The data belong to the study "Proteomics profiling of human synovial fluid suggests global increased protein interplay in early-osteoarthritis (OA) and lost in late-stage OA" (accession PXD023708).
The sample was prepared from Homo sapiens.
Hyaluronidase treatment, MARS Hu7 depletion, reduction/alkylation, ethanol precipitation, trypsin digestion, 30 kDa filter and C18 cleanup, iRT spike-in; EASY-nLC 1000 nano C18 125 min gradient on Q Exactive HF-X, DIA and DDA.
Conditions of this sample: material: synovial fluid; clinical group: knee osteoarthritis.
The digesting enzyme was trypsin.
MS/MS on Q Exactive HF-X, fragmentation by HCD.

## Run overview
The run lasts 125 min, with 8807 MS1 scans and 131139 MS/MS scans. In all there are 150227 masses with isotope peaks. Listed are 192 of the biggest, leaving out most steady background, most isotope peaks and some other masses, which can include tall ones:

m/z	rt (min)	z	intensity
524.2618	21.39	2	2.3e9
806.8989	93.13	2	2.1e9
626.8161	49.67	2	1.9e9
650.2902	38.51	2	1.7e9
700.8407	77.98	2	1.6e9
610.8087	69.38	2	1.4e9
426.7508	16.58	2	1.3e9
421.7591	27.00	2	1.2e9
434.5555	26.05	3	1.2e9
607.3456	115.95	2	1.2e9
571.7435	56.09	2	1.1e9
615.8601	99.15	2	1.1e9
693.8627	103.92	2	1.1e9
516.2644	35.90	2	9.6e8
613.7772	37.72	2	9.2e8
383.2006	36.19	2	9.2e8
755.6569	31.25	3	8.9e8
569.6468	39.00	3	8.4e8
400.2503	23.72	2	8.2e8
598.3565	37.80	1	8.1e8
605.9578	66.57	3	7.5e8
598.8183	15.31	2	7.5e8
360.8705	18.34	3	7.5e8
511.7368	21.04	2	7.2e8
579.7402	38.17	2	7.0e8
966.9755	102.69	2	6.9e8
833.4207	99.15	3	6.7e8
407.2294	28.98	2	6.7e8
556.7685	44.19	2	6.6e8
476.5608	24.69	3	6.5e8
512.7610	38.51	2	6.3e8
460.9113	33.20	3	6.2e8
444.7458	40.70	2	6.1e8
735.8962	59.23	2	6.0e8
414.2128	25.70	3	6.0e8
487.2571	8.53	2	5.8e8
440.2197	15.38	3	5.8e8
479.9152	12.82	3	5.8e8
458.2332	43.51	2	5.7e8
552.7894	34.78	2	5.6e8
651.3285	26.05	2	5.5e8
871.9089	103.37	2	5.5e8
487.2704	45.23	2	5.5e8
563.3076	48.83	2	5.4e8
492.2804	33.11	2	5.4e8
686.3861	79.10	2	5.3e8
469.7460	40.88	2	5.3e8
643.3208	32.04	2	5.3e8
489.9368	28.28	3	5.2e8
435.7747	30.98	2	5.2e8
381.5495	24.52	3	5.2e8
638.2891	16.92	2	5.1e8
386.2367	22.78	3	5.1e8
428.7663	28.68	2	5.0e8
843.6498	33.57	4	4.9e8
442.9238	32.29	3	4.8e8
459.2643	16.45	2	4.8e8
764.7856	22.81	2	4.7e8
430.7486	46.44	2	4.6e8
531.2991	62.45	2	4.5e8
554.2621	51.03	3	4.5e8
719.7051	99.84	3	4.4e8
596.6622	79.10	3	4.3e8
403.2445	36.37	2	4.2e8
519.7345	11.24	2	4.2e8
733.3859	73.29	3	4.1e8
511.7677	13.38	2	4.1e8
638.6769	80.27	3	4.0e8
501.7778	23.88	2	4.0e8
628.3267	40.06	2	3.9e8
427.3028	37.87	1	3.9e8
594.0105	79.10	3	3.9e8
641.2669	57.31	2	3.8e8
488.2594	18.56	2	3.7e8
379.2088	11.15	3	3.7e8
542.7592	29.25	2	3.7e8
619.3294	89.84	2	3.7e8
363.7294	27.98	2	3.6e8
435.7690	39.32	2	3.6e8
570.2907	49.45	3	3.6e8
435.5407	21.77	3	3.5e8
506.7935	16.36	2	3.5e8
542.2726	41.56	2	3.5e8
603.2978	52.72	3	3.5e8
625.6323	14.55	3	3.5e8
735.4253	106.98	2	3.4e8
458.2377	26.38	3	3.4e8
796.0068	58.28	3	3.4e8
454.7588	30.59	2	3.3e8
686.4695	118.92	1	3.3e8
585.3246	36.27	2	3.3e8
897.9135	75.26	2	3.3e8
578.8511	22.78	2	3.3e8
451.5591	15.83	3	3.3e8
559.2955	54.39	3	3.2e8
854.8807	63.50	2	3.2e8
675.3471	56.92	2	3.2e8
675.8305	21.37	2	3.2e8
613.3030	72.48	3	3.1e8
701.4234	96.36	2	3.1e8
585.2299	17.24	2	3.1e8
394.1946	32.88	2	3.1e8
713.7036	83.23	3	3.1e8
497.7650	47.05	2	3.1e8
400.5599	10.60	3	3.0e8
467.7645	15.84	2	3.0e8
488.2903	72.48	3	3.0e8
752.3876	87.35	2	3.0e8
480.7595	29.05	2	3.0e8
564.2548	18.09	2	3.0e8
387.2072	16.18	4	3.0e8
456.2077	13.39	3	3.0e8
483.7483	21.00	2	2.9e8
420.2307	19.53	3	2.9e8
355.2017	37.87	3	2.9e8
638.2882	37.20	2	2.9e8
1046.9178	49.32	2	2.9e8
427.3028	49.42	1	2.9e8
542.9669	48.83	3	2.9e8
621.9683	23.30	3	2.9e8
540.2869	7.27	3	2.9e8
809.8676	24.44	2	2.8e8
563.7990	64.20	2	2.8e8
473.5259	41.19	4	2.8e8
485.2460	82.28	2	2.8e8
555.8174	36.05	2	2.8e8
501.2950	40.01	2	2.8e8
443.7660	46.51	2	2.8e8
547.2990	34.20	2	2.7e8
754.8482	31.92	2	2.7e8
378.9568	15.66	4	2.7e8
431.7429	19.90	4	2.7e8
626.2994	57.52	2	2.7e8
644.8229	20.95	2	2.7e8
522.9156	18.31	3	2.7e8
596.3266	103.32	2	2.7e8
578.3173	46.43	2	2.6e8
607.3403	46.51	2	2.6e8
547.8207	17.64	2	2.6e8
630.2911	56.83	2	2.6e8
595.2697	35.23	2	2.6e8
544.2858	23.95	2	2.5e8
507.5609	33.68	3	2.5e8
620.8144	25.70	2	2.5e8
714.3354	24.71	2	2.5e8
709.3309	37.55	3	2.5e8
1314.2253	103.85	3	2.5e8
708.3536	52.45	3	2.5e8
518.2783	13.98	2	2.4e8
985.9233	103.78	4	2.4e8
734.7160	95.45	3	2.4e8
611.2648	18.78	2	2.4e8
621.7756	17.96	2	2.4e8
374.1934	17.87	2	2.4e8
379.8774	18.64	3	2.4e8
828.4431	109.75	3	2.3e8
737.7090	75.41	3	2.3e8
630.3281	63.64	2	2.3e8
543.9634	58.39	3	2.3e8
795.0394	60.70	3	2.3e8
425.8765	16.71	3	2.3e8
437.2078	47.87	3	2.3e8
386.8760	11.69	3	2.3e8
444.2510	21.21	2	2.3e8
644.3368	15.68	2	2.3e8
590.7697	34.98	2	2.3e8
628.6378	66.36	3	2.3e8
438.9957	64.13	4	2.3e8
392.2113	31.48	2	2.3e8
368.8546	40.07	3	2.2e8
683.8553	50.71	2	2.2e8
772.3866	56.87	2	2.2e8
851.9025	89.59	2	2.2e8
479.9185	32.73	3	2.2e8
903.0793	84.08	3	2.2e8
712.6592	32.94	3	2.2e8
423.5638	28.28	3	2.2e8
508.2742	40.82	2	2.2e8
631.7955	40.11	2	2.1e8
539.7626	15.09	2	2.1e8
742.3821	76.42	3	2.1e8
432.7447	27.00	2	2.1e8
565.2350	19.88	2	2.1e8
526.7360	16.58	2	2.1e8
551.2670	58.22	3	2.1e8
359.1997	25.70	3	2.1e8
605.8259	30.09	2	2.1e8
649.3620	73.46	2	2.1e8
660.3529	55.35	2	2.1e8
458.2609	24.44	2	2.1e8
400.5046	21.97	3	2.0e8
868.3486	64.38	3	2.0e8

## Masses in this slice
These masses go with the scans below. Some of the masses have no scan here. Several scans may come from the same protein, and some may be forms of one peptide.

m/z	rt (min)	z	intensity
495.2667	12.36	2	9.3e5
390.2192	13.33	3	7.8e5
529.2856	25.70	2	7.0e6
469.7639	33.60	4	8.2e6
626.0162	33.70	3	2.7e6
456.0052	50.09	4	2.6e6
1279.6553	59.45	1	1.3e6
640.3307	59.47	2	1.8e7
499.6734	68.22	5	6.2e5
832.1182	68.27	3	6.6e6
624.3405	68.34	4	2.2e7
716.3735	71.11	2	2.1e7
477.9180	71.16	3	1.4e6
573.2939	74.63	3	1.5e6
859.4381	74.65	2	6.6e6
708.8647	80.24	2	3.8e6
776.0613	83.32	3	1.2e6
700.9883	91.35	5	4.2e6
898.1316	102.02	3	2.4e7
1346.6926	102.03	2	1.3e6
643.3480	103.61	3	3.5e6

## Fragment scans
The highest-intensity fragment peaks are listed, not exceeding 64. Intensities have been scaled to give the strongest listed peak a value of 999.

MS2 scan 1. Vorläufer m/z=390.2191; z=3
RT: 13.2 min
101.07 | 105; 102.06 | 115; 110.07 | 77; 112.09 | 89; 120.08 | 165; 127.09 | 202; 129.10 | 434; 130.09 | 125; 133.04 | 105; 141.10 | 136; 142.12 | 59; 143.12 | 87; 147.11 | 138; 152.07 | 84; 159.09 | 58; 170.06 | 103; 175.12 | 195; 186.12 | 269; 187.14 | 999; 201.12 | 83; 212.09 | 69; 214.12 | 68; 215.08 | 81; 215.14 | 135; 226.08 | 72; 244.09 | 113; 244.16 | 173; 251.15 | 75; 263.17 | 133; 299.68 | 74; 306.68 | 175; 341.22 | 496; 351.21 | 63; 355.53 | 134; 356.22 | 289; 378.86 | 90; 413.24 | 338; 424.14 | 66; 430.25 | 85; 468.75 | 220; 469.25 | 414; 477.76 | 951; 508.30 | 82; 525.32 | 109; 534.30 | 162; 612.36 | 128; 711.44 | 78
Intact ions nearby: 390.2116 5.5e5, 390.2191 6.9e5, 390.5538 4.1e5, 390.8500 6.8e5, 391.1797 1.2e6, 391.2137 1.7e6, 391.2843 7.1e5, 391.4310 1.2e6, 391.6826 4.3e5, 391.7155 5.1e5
Annotation: 187.14 a2, 477.76 y8++, 413.24 y7++, 186.12 NV-CO internal, 468.75 y8-H2O++, 175.12 y1, 306.68 y5++, 534.30 y9++, 215.14 b2, 263.17 y4++, 612.36 y5, 102.06 immonium E, 244.09 EN internal, 525.32 y4, 112.09 immonium R-NH3, 508.30 y4-NH3, 226.08 EN-H2O internal, 214.12 NV internal, 351.21 PPR internal
Possible identities:
* TLENVSPPRR	99%
Source protein: Fibronectin (FN1, P02751)

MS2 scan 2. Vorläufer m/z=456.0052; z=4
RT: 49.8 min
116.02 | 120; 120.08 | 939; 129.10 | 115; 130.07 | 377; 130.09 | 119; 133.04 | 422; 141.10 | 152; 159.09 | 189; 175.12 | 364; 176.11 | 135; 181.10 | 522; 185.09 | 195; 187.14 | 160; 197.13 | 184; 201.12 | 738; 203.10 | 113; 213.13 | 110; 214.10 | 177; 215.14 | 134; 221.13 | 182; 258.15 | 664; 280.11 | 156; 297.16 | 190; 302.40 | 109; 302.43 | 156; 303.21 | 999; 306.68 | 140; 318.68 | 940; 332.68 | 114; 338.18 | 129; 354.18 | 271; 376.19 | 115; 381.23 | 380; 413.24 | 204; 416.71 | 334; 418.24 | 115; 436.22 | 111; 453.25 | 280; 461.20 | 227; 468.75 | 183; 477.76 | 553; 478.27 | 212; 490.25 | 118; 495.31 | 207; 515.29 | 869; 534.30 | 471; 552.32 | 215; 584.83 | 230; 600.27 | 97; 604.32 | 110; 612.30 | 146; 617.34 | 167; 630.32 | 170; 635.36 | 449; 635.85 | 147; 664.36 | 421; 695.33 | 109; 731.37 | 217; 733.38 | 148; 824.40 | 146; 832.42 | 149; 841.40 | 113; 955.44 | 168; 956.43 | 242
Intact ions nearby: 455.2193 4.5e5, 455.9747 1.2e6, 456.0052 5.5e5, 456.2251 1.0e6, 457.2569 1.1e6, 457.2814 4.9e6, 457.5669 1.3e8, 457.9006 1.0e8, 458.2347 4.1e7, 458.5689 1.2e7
Against scan 1, this peptide measures about 652.36 Da heavier. Recurring here: that scan's y1, y5++, y7++, y8++ and y9++.
Annotation: 477.76 y8++, 534.30 y9++, 635.36 y11++, 175.12 y1, 453.25 b5, 354.18 b4, 584.83 y10++, 552.32 b6, 413.24 y7++, 297.16 b3, 468.75 y8-H2O++, 141.10 a2, 306.68 y5++, 436.22 b5-NH3
Possible identities:
* PAQGVVTTLENVSPPRR	99%
Source protein: Fibronectin (FN1, P02751)

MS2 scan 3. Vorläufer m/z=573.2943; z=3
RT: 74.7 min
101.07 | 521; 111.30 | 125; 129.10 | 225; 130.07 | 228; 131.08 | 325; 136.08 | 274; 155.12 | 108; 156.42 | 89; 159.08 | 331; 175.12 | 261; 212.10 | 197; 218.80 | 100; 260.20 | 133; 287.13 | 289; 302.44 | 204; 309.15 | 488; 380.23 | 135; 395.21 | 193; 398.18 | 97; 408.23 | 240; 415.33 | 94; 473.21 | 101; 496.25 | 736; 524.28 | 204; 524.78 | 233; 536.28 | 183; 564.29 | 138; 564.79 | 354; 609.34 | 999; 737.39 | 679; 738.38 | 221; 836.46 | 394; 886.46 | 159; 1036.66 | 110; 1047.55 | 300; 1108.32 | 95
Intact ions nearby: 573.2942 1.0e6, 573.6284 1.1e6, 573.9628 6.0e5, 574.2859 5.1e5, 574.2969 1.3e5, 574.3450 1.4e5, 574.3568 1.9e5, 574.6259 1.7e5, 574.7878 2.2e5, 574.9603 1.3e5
Annotation: 609.34 y5, 496.25 y4, 737.39 y6, 101.07 immonium Q, 309.15 PPN internal, 836.46 y7, 159.08 b2, 131.08 a2, 1047.55 y9, 287.13 b3, 136.08 immonium Y, 175.12 y1, 408.23 PPNV internal, 524.28 y9++, 212.10 PN internal, 395.21 y3, 536.28 PPNVQ internal, 564.29 y10-NH3++
Possible identities:
* SAQWTPPNVQLTGYR	99%
Source protein: Fibronectin (FN1, P02751)

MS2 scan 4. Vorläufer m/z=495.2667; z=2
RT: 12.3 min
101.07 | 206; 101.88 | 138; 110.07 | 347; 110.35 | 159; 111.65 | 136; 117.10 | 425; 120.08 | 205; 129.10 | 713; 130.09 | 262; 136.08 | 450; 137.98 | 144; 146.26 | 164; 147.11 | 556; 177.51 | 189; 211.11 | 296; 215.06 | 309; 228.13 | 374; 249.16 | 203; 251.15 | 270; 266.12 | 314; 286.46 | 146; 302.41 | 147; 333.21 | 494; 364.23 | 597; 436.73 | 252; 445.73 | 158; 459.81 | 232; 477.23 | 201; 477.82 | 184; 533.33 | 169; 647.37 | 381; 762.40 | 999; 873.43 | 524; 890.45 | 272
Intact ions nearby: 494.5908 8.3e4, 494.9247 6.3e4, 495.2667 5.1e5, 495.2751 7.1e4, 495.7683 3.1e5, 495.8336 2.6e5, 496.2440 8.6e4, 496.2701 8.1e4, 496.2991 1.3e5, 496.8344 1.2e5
Annotation: 762.40 y7, 129.10 y1-H2O, 147.11 y1, 873.43 y8-NH3, 333.21 y3, 647.37 y6, 228.13 b2, 211.11 b2-NH3, 890.45 y8, 130.09 y1-NH3, 436.73 y8-H2O++, 101.07 immonium Q, 533.33 y5, 445.73 y8++
Possible identities:
* VQDNSISVK	99%
Source protein: Fibronectin (FN1, P02751)

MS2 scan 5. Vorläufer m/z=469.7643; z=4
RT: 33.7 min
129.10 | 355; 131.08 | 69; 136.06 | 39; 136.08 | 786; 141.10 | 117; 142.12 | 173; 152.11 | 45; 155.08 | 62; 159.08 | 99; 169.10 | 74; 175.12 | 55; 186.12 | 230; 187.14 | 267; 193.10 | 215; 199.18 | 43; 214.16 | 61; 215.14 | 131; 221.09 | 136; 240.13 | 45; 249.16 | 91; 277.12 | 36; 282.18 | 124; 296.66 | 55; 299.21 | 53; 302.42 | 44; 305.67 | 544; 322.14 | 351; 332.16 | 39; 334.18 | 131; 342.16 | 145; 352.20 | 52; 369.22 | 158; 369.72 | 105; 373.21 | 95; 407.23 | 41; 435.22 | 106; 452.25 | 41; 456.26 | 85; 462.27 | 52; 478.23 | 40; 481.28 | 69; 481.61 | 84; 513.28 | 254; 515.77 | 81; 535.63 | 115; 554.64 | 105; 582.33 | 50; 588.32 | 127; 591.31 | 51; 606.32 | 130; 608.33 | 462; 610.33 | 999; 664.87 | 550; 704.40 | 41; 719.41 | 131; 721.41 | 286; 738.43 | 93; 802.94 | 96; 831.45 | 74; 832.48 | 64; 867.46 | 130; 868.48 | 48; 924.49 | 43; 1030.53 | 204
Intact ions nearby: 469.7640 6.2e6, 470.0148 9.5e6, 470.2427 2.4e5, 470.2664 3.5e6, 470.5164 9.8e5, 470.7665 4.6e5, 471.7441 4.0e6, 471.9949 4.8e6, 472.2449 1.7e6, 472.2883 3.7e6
Annotation: 610.33 y6, 136.08 immonium Y, 664.87 y11++, 305.67 y6++, 608.33 y10++, 322.14 TGY internal, 721.41 y12++, 187.14 a2, 513.28 y5, 193.10 GY-CO internal, 1030.53 y9, 369.22 y3, 221.09 GY internal, 334.18 GYI internal, 215.14 b2, 867.46 y8, 606.32 K(+57.02)YEK internal, 588.32 y15+++, 535.63 b14+++, 435.22 b4, 554.64 y14+++, 369.72 y7++, 159.08 TG internal, 802.94 b14++, 738.43 y7, 456.26 y4, 481.61 y12+++ isotope, 515.77 y9++, 831.45 y14++, 481.28 y12+++, 131.08 TG-CO internal, 155.08 PG internal, 175.12 y1, 296.66 y6-H2O++, 299.21 IK(+57.02) internal, 352.20 y3-NH3, 462.27 IK(+57.02)Y internal, 591.31 IK(+57.02)YE internal, 407.23 a4, 478.23 K(+57.02)YE internal
Possible identities:
* ITGYIIK(+57.02)YEKPGSPPR	90%
Source protein: Fibronectin (FN1, P02751)

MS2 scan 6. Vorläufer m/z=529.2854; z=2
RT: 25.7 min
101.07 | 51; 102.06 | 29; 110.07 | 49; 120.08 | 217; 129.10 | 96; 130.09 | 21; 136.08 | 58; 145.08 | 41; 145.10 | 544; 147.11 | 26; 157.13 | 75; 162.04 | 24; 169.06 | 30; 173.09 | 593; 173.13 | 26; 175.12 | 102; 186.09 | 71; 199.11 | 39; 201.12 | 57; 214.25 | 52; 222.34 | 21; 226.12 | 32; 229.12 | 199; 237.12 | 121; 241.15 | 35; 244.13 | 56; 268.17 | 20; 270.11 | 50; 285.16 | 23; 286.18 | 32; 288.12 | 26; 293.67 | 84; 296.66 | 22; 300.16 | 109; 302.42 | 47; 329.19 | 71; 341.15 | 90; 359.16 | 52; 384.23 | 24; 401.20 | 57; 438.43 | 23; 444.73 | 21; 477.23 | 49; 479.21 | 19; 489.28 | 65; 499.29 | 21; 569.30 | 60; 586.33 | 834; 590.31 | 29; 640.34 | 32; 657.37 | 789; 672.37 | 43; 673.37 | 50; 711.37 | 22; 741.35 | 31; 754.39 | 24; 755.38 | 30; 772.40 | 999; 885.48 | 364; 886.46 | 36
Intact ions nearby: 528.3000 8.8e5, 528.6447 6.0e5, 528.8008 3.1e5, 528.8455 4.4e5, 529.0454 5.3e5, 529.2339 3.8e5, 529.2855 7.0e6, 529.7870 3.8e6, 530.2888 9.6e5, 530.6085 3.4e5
Annotation: 772.40 y7, 586.33 y5, 657.37 y6, 173.09 b2, 145.10 a2, 885.48 y8, 229.12 ID internal, 300.16 AID internal, 175.12 y1, 293.67 y5++, 329.19 y6++, 489.28 y4, 569.30 y5-NH3, 201.12 ID-CO internal, 401.20 b4, 640.34 y6-NH3, 286.18 b3, 754.39 y7-H2O, 285.16 y5-NH3++, 268.17 b3-H2O
Possible identities:
* TAIDAPSNLR	99%
Source protein: Fibronectin (FN1, P02751)

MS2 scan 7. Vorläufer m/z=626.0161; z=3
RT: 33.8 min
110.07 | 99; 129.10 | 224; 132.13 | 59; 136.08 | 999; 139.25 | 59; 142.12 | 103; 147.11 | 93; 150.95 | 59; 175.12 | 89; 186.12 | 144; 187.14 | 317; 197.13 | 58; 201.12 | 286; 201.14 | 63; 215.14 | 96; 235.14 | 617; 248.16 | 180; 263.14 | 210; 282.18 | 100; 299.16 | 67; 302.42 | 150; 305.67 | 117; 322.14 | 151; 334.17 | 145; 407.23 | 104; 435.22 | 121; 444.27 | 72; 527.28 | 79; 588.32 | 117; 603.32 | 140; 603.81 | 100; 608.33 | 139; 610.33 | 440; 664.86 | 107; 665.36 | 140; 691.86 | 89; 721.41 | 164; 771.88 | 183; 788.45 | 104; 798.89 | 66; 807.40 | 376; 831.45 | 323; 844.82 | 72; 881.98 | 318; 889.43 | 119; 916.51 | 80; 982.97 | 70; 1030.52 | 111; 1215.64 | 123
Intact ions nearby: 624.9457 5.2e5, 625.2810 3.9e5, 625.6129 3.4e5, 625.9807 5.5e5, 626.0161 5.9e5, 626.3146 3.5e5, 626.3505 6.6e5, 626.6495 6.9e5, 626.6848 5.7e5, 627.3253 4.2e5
Same neutral mass as scan 5, at another charge and at about the same time. The peaks in common include that scan's y6, y6++, y9, y10++, y11++, y12++, y14++ and y15+++.
Annotation: 136.08 immonium Y, 610.33 y6, 831.45 y14++, 881.98 y15++, 187.14 a2, 721.41 y12++, 322.14 TGY internal, 334.17 GYI internal, 665.36 y11++ isotope, 608.33 y10++, 1215.64 y10, 435.22 b4, 588.32 y15+++, 305.67 y6++, 1030.52 y9, 664.86 y11++, 407.23 a4, 215.14 b2, 175.12 y1, 197.13 b2-H2O
Possible identities:
* ITGYIIK(+57.02)YEKPGSPPR	70%
* ITGYIIKYEK(+57.02)PGSPPR	5%
Source protein: Fibronectin (FN1, P02751), if the peptide is right

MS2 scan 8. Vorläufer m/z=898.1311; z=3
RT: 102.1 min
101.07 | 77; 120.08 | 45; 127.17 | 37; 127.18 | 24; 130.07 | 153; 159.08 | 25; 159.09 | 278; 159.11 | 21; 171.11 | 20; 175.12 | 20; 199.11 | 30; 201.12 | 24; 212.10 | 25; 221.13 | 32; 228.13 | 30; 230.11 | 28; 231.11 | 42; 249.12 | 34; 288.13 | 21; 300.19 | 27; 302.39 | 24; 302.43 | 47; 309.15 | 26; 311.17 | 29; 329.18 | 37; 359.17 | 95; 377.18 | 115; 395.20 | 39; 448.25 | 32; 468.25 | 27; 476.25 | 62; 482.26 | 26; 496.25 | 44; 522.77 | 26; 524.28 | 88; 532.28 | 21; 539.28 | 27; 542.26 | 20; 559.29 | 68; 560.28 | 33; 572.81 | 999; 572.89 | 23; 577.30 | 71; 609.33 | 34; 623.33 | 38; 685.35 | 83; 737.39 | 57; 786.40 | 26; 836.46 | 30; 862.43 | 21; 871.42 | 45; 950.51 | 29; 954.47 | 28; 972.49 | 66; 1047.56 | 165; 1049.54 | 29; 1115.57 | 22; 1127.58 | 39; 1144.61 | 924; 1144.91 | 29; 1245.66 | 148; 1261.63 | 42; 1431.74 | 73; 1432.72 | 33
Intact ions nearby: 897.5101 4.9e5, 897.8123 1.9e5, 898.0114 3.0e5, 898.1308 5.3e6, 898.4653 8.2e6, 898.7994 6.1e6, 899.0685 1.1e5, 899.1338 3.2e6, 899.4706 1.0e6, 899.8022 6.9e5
Against scan 3, the neutral mass is about 974.51 Da heavier. Shared peaks include that scan's y1, y3, y4, y5, y6, y7, y9 and y9++. Shifted by that mass: that scan's b3 to 1261.63 (b12 here).
Annotation: 572.81 y10++, 1144.61 y10, 159.09 immonium W, 1047.56 y9, 1245.66 y11, 377.18 b3, 359.17 b3-H2O, 524.28 y9++, 101.07 immonium Q, 1431.74 y12, 577.30 b5, 559.29 b5-H2O, 476.25 b4, 737.39 y6, 120.08 immonium F, 496.25 y4, 231.11 b2-H2O, 1261.63 b12, 1127.58 y10-NH3, 395.20 y3, 623.33 y11++, 329.18 TQV internal, 609.33 y5, 249.12 b2, 560.28 b5-NH3, 448.25 a4, 221.13 a2, 228.13 QV internal, 836.46 y7, 199.11 TP internal, 311.17 PNV internal, 950.51 y8, 1049.54 y19-H2O++, 230.11 TQ internal, 309.15 PPN internal, 212.10 PN internal, 159.08 SA internal, 201.12 VT internal, 1115.57 b11-H2O, 288.13 WT internal, 862.43 b8, 175.12 y1, 171.11 TP-CO internal
Possible identities:
* FTQVTPTSLSAQWTPPNVQLTGYR	99%
Source protein: Fibronectin (FN1, P02751)

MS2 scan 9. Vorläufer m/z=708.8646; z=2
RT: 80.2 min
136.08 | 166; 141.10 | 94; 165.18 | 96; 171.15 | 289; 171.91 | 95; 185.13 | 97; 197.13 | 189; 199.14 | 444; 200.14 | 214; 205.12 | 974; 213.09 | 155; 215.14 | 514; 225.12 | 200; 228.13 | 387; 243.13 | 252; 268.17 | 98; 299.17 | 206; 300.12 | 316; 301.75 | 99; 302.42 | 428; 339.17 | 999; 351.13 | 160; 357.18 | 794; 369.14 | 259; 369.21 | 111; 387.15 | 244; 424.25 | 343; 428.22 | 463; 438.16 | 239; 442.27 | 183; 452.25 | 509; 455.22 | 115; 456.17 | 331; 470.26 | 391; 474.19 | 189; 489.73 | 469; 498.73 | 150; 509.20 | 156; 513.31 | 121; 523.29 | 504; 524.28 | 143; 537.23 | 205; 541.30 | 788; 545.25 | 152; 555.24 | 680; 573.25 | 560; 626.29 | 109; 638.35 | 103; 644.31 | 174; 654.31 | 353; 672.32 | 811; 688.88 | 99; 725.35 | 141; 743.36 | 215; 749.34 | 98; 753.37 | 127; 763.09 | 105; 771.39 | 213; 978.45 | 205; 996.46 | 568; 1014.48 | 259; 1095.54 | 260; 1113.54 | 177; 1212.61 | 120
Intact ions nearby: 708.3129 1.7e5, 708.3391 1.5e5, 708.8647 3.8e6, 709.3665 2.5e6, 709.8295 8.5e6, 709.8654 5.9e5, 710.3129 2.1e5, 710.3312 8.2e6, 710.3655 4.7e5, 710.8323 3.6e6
Annotation: 339.17 b3-H2O, 205.12 y2, 357.18 b3, 541.30 b5, 996.46 b10-H2O, 573.25 PDSSSV internal, 215.14 a2, 452.25 b4-H2O, 523.29 b5-H2O, 199.14 VV internal, 470.26 b4, 228.13 IN internal, 300.12 PDS internal, 171.15 VV-CO internal, 1095.54 b11-H2O, 1014.48 b10, 243.13 b2, 387.15 PDSS internal, 200.14 IN-CO internal, 299.17 NLA internal, 225.12 b2-H2O, 474.19 PDSSS internal, 442.27 a4, 1113.54 b11, 213.09 PD internal, 524.28 b5-NH3, 753.37 b7, 513.31 a5, 1212.61 b12, 638.35 b6, 185.13 LA internal
Possible identities:
* EINLAPDSSSVVVS	99%
Source protein: Fibronectin (FN1, P02751)

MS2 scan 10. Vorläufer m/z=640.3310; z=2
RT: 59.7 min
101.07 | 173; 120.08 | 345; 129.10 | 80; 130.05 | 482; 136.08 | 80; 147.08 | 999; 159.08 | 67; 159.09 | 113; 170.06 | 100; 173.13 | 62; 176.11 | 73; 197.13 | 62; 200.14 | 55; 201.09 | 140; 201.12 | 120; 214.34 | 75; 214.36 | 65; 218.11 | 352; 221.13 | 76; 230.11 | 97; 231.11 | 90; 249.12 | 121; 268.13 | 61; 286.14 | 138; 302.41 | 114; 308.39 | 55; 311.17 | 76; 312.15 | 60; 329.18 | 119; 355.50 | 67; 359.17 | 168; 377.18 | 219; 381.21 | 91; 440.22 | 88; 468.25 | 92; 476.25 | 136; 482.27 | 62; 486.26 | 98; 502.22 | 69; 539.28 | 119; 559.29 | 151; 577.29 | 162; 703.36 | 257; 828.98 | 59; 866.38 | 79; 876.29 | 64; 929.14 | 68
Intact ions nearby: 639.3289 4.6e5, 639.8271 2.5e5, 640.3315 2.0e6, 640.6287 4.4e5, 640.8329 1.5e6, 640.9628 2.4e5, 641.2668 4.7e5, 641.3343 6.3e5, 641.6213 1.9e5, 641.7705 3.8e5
Relative to scan 8, this peptide measures about 1412.72 Da lighter. Shared peaks include scan 8's b2, b3, b4 and b5.
Annotation: 147.08 y1, 130.05 y1-NH3, 218.11 y2, 120.08 immonium F, 703.36 y7, 377.18 b3, 101.07 immonium Q, 359.17 b3-H2O, 577.29 b5, 559.29 b5-H2O, 201.09 y2-NH3, 286.14 PTS internal, 476.25 b4, 249.12 b2, 201.12 VT internal, 329.18 TQV internal, 486.26 PTSLS internal, 230.11 TQ internal, 231.11 b2-H2O, 221.13 a2, 311.17 TQV-H2O internal, 159.08 SA internal, 173.13 VT-CO internal, 268.13 PTS-H2O internal
Possible identities:
* FTQVTPTSLSAQ	99%
Source protein: Fibronectin (FN1, P02751)

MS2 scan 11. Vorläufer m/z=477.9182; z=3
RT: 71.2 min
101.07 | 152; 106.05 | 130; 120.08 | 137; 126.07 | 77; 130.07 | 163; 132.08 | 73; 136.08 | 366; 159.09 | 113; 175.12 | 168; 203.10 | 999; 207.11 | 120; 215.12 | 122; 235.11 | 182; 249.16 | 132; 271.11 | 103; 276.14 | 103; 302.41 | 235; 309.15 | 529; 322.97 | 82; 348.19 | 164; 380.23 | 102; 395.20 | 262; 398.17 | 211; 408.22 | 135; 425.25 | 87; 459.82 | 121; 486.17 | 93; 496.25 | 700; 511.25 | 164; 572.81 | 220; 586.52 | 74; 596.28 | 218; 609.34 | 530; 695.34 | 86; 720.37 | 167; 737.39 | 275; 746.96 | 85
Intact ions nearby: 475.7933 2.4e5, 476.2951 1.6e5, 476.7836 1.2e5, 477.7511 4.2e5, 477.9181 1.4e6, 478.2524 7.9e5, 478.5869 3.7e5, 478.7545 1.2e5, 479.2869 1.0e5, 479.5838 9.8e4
Against scan 3, this peptide measures about 286.13 Da lighter. Recurring here: scan 3's y1, y3, y4, y5 and y6.
Annotation: 496.25 y4, 609.34 y5, 309.15 PPN internal, 136.08 immonium Y, 737.39 y6, 395.20 y3, 572.81 y10++, 596.28 b5, 175.12 y1, 720.37 y6-NH3, 101.07 immonium Q, 159.09 immonium W
Possible identities:
* WTPPNVQLTGYR	99%
Source protein: Fibronectin (FN1, P02751)

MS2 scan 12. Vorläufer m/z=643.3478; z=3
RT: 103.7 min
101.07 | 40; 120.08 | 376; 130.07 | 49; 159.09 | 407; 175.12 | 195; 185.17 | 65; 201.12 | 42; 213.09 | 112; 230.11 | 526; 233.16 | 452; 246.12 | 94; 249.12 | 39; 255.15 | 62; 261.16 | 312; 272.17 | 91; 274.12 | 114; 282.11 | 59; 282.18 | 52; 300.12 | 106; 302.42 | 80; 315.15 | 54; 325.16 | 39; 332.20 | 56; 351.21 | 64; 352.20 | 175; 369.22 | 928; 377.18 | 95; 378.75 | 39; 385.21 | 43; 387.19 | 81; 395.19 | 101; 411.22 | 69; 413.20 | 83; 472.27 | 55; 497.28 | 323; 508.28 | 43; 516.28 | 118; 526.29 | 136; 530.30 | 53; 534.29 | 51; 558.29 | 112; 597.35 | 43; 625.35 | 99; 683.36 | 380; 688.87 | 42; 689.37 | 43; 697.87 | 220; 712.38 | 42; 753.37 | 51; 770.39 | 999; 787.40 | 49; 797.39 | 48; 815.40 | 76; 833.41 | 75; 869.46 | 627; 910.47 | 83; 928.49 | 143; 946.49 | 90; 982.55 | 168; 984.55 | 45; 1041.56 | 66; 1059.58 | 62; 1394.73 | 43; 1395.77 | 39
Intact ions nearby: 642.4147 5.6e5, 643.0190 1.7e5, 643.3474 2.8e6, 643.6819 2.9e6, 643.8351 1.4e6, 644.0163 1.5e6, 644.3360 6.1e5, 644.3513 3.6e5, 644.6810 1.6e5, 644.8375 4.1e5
Annotation: 770.39 y6, 369.22 y3, 869.46 y7, 233.16 a2, 159.09 immonium W, 683.36 y5, 120.08 immonium F, 497.28 y4, 261.16 b2, 697.87 y12++, 175.12 y1, 352.20 y3-NH3, 982.55 y8, 928.49 b9-H2O, 526.29 PN(+0.98)SLL internal, 516.28 b5-H2O, 274.12 SW internal, 213.09 PN(+0.98) internal, 300.12 PN(+0.98)S internal, 625.35 PN(+0.98)SLLV internal, 246.12 SW-CO internal, 272.17 y2, 946.49 b9, 413.20 PN(+0.98)SL internal, 815.40 b8-H2O, 833.41 b8, 1041.56 b10-H2O, 351.21 y3-H2O, 1059.58 b10, 255.15 y2-NH3, 282.11 PN(+0.98)S-H2O internal, 332.20 b3, 315.15 WQ internal, 534.29 b5, 753.37 y6-NH3, 1394.73 y12, 689.37 y12-H2O++ isotope, 201.12 SL internal, 688.87 y12-H2O++, 101.07 immonium Q
Possible identities:
* FLATTPN(+0.98)SLLVSWQPPR	95%
Source protein: Fibronectin (FN1, P02751)

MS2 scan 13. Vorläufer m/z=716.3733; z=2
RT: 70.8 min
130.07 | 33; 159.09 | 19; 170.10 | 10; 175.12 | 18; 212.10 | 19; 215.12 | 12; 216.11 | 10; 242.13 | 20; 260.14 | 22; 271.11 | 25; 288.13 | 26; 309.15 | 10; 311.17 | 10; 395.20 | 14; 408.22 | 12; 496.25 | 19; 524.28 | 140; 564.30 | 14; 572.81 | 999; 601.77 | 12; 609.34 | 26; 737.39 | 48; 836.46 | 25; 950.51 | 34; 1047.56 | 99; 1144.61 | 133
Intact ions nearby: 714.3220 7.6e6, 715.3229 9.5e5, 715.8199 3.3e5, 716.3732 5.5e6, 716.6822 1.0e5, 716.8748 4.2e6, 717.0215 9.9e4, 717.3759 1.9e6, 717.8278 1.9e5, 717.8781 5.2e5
The same neutral mass as scan 11, at another charge and at about the same time. The peaks in common include that scan's y1, y3, y4, y5, y6 and y10++.
Annotation: 572.81 y10++, 524.28 y9++, 1144.61 y10, 1047.56 y9, 737.39 y6, 950.51 y8, 288.13 b2, 609.34 y5, 836.46 y7, 260.14 a2, 159.09 immonium W, 212.10 PN internal, 496.25 y4, 175.12 y1, 395.20 y3, 564.30 y10-NH3++, 408.22 PPNV internal, 309.15 PPN internal, 311.17 PNV internal
Possible identities:
* WTPPNVQLTGYR	99%
Source protein: Fibronectin (FN1, P02751)

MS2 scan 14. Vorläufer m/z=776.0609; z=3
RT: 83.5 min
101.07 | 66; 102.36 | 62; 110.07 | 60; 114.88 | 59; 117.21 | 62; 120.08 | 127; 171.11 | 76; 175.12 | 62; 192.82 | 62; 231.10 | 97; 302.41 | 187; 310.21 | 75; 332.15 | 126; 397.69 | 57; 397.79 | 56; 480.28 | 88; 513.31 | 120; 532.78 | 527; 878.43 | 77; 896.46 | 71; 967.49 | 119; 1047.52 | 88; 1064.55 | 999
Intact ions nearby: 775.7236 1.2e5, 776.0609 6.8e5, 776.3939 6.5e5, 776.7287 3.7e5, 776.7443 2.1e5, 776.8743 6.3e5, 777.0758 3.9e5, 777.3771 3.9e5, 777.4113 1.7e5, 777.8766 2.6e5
Annotation: 1064.55 y10, 532.78 y10++, 120.08 immonium F, 332.15 b3, 513.31 y4, 967.49 y9, 231.10 b2, 1047.52 y10-NH3, 878.43 b8, 171.11 AV internal, 896.46 y8, 101.07 immonium Q, 175.12 y1
Possible identities:
* TETITGFQVDAVPAN(-17.03)GQTPIQR	25%
* TETITGFQVDAVPANGQ(-17.03)TPIQR	10%
Source protein: Fibronectin (FN1, P02751), if the peptide is right

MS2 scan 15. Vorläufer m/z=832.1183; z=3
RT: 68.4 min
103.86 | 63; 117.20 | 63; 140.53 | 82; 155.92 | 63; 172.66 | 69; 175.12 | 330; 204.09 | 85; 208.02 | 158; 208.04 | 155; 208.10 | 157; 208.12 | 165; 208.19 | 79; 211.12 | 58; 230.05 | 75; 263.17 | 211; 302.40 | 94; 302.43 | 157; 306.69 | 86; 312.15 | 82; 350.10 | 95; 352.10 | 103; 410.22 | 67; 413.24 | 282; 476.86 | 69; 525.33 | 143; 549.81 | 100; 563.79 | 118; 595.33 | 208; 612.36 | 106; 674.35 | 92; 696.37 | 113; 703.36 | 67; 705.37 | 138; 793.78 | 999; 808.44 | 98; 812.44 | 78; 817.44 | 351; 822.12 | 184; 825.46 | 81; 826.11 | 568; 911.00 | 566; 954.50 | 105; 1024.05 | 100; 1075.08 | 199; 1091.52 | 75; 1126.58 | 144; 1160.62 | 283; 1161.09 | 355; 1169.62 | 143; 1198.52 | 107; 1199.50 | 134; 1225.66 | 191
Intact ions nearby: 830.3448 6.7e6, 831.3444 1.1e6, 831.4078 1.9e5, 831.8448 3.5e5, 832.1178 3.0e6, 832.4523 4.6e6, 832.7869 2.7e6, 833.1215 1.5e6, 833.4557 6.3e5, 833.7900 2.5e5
Compared with scan 2, this peptide measures about 673.34 Da heavier. Recurring here: scan 2's y1, y5++ and y7++. Moved by the same mass: scan 2's b5 to 1126.58 (b11 here), b6 to 1225.66 (b12 here).
Annotation: 793.78 y22+++, 826.11 prec-H2O+++, 911.00 y17++, 175.12 y1, 1160.62 b22++, 413.24 y7++, 263.17 y4++, 595.33 y5-NH3, 1225.66 b12, 1126.58 b11, 525.33 y4, 705.37 b14-H2O++, 563.79 b11++, 612.36 y5, 954.50 y8, 1024.05 y19-NH3++, 808.44 y7-NH3, 674.35 b6, 306.69 y5++, 312.15 b3-H2O, 825.46 y7
Possible identities:
* DTLTSRPAQGVVTTLENVSPPRR	90%
Source protein: Fibronectin (FN1, P02751)

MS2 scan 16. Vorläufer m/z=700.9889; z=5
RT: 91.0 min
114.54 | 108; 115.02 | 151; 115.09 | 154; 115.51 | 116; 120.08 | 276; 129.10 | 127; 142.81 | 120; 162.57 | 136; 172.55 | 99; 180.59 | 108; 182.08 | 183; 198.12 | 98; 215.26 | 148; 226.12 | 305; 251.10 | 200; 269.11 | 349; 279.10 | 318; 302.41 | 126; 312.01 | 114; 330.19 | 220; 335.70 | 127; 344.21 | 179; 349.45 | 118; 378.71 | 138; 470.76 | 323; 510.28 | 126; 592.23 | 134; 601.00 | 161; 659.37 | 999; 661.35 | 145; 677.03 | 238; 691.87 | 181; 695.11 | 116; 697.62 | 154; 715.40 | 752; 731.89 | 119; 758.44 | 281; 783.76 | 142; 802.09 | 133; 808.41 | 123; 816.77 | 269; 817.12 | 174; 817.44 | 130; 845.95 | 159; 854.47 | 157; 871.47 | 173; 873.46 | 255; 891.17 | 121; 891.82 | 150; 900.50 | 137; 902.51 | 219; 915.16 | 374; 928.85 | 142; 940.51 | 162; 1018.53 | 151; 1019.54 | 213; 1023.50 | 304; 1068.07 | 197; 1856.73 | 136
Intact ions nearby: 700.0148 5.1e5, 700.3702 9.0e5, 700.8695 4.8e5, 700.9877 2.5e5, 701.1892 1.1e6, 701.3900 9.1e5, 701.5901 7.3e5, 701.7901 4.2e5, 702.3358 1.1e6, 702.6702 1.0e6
Annotation: 659.37 y6, 715.40 b6, 915.16 b24+++, 470.76 b8++, 758.44 y7, 816.77 y22+++, 873.46 y8, 330.19 y6++, 1019.54 y18++, 1068.07 y19++, 691.87 y13++, 940.51 b8, 854.47 y23+++, 783.76 y21+++, 129.10 b2++
Possible identities:
* KKTDELPQLVTLPHPNLH(+57.02)GPEILDVPSTVQK	15%
* KKTDELPQLVTLPH(+57.02)PNLHGPEILDVPSTVQK	15%
Source protein: Fibronectin (FN1, P02751), if the peptide is right

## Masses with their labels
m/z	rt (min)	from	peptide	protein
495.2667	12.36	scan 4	VQDNSISVK	FN1
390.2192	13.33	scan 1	TLENVSPPRR	FN1
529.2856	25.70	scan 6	TAIDAPSNLR	FN1
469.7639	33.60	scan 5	ITGYIIK(+57.02)YEKPGSPPR	FN1
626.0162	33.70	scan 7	ITGYIIK(+57.02)YEKPGSPPR (uncertain)	FN1, if the peptide is right
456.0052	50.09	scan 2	PAQGVVTTLENVSPPRR	FN1
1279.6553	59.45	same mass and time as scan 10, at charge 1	FTQVTPTSLSAQ	FN1
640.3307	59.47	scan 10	FTQVTPTSLSAQ	FN1
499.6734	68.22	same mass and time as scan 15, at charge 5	DTLTSRPAQGVVTTLENVSPPRR	FN1
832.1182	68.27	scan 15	DTLTSRPAQGVVTTLENVSPPRR	FN1
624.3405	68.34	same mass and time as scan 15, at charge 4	DTLTSRPAQGVVTTLENVSPPRR	FN1
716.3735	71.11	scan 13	WTPPNVQLTGYR	FN1
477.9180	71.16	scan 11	WTPPNVQLTGYR	FN1
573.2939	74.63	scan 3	SAQWTPPNVQLTGYR	FN1
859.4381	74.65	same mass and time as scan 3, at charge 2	SAQWTPPNVQLTGYR	FN1
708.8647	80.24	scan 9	EINLAPDSSSVVVS	FN1
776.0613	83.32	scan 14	TETITGFQVDAVPAN(-17.03)GQTPIQR (only a guess)	FN1, if the peptide is right
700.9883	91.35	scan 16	KKTDELPQLVTLPHPNLH(+57.02)GPEILDVPSTVQK (only a guess)	FN1, if the peptide is right
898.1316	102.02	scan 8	FTQVTPTSLSAQWTPPNVQLTGYR	FN1
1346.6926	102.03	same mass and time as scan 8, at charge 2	FTQVTPTSLSAQWTPPNVQLTGYR	FN1
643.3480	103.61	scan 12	FLATTPN(+0.98)SLLVSWQPPR	FN1

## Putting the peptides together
- Scans 1, 2, 3, 4, 5, 6, 8, 9, 10, 11, 12, 13 and 15: 12 peptides of Fibronectin (FN1, P02751). These scans cover residues 1644-1652, 1821-1844, 1858-1871, 1888-1910, 1992-2018 and 2021-2036 of its 2477 residues. Scans 7, 14 and 16 may belong here too.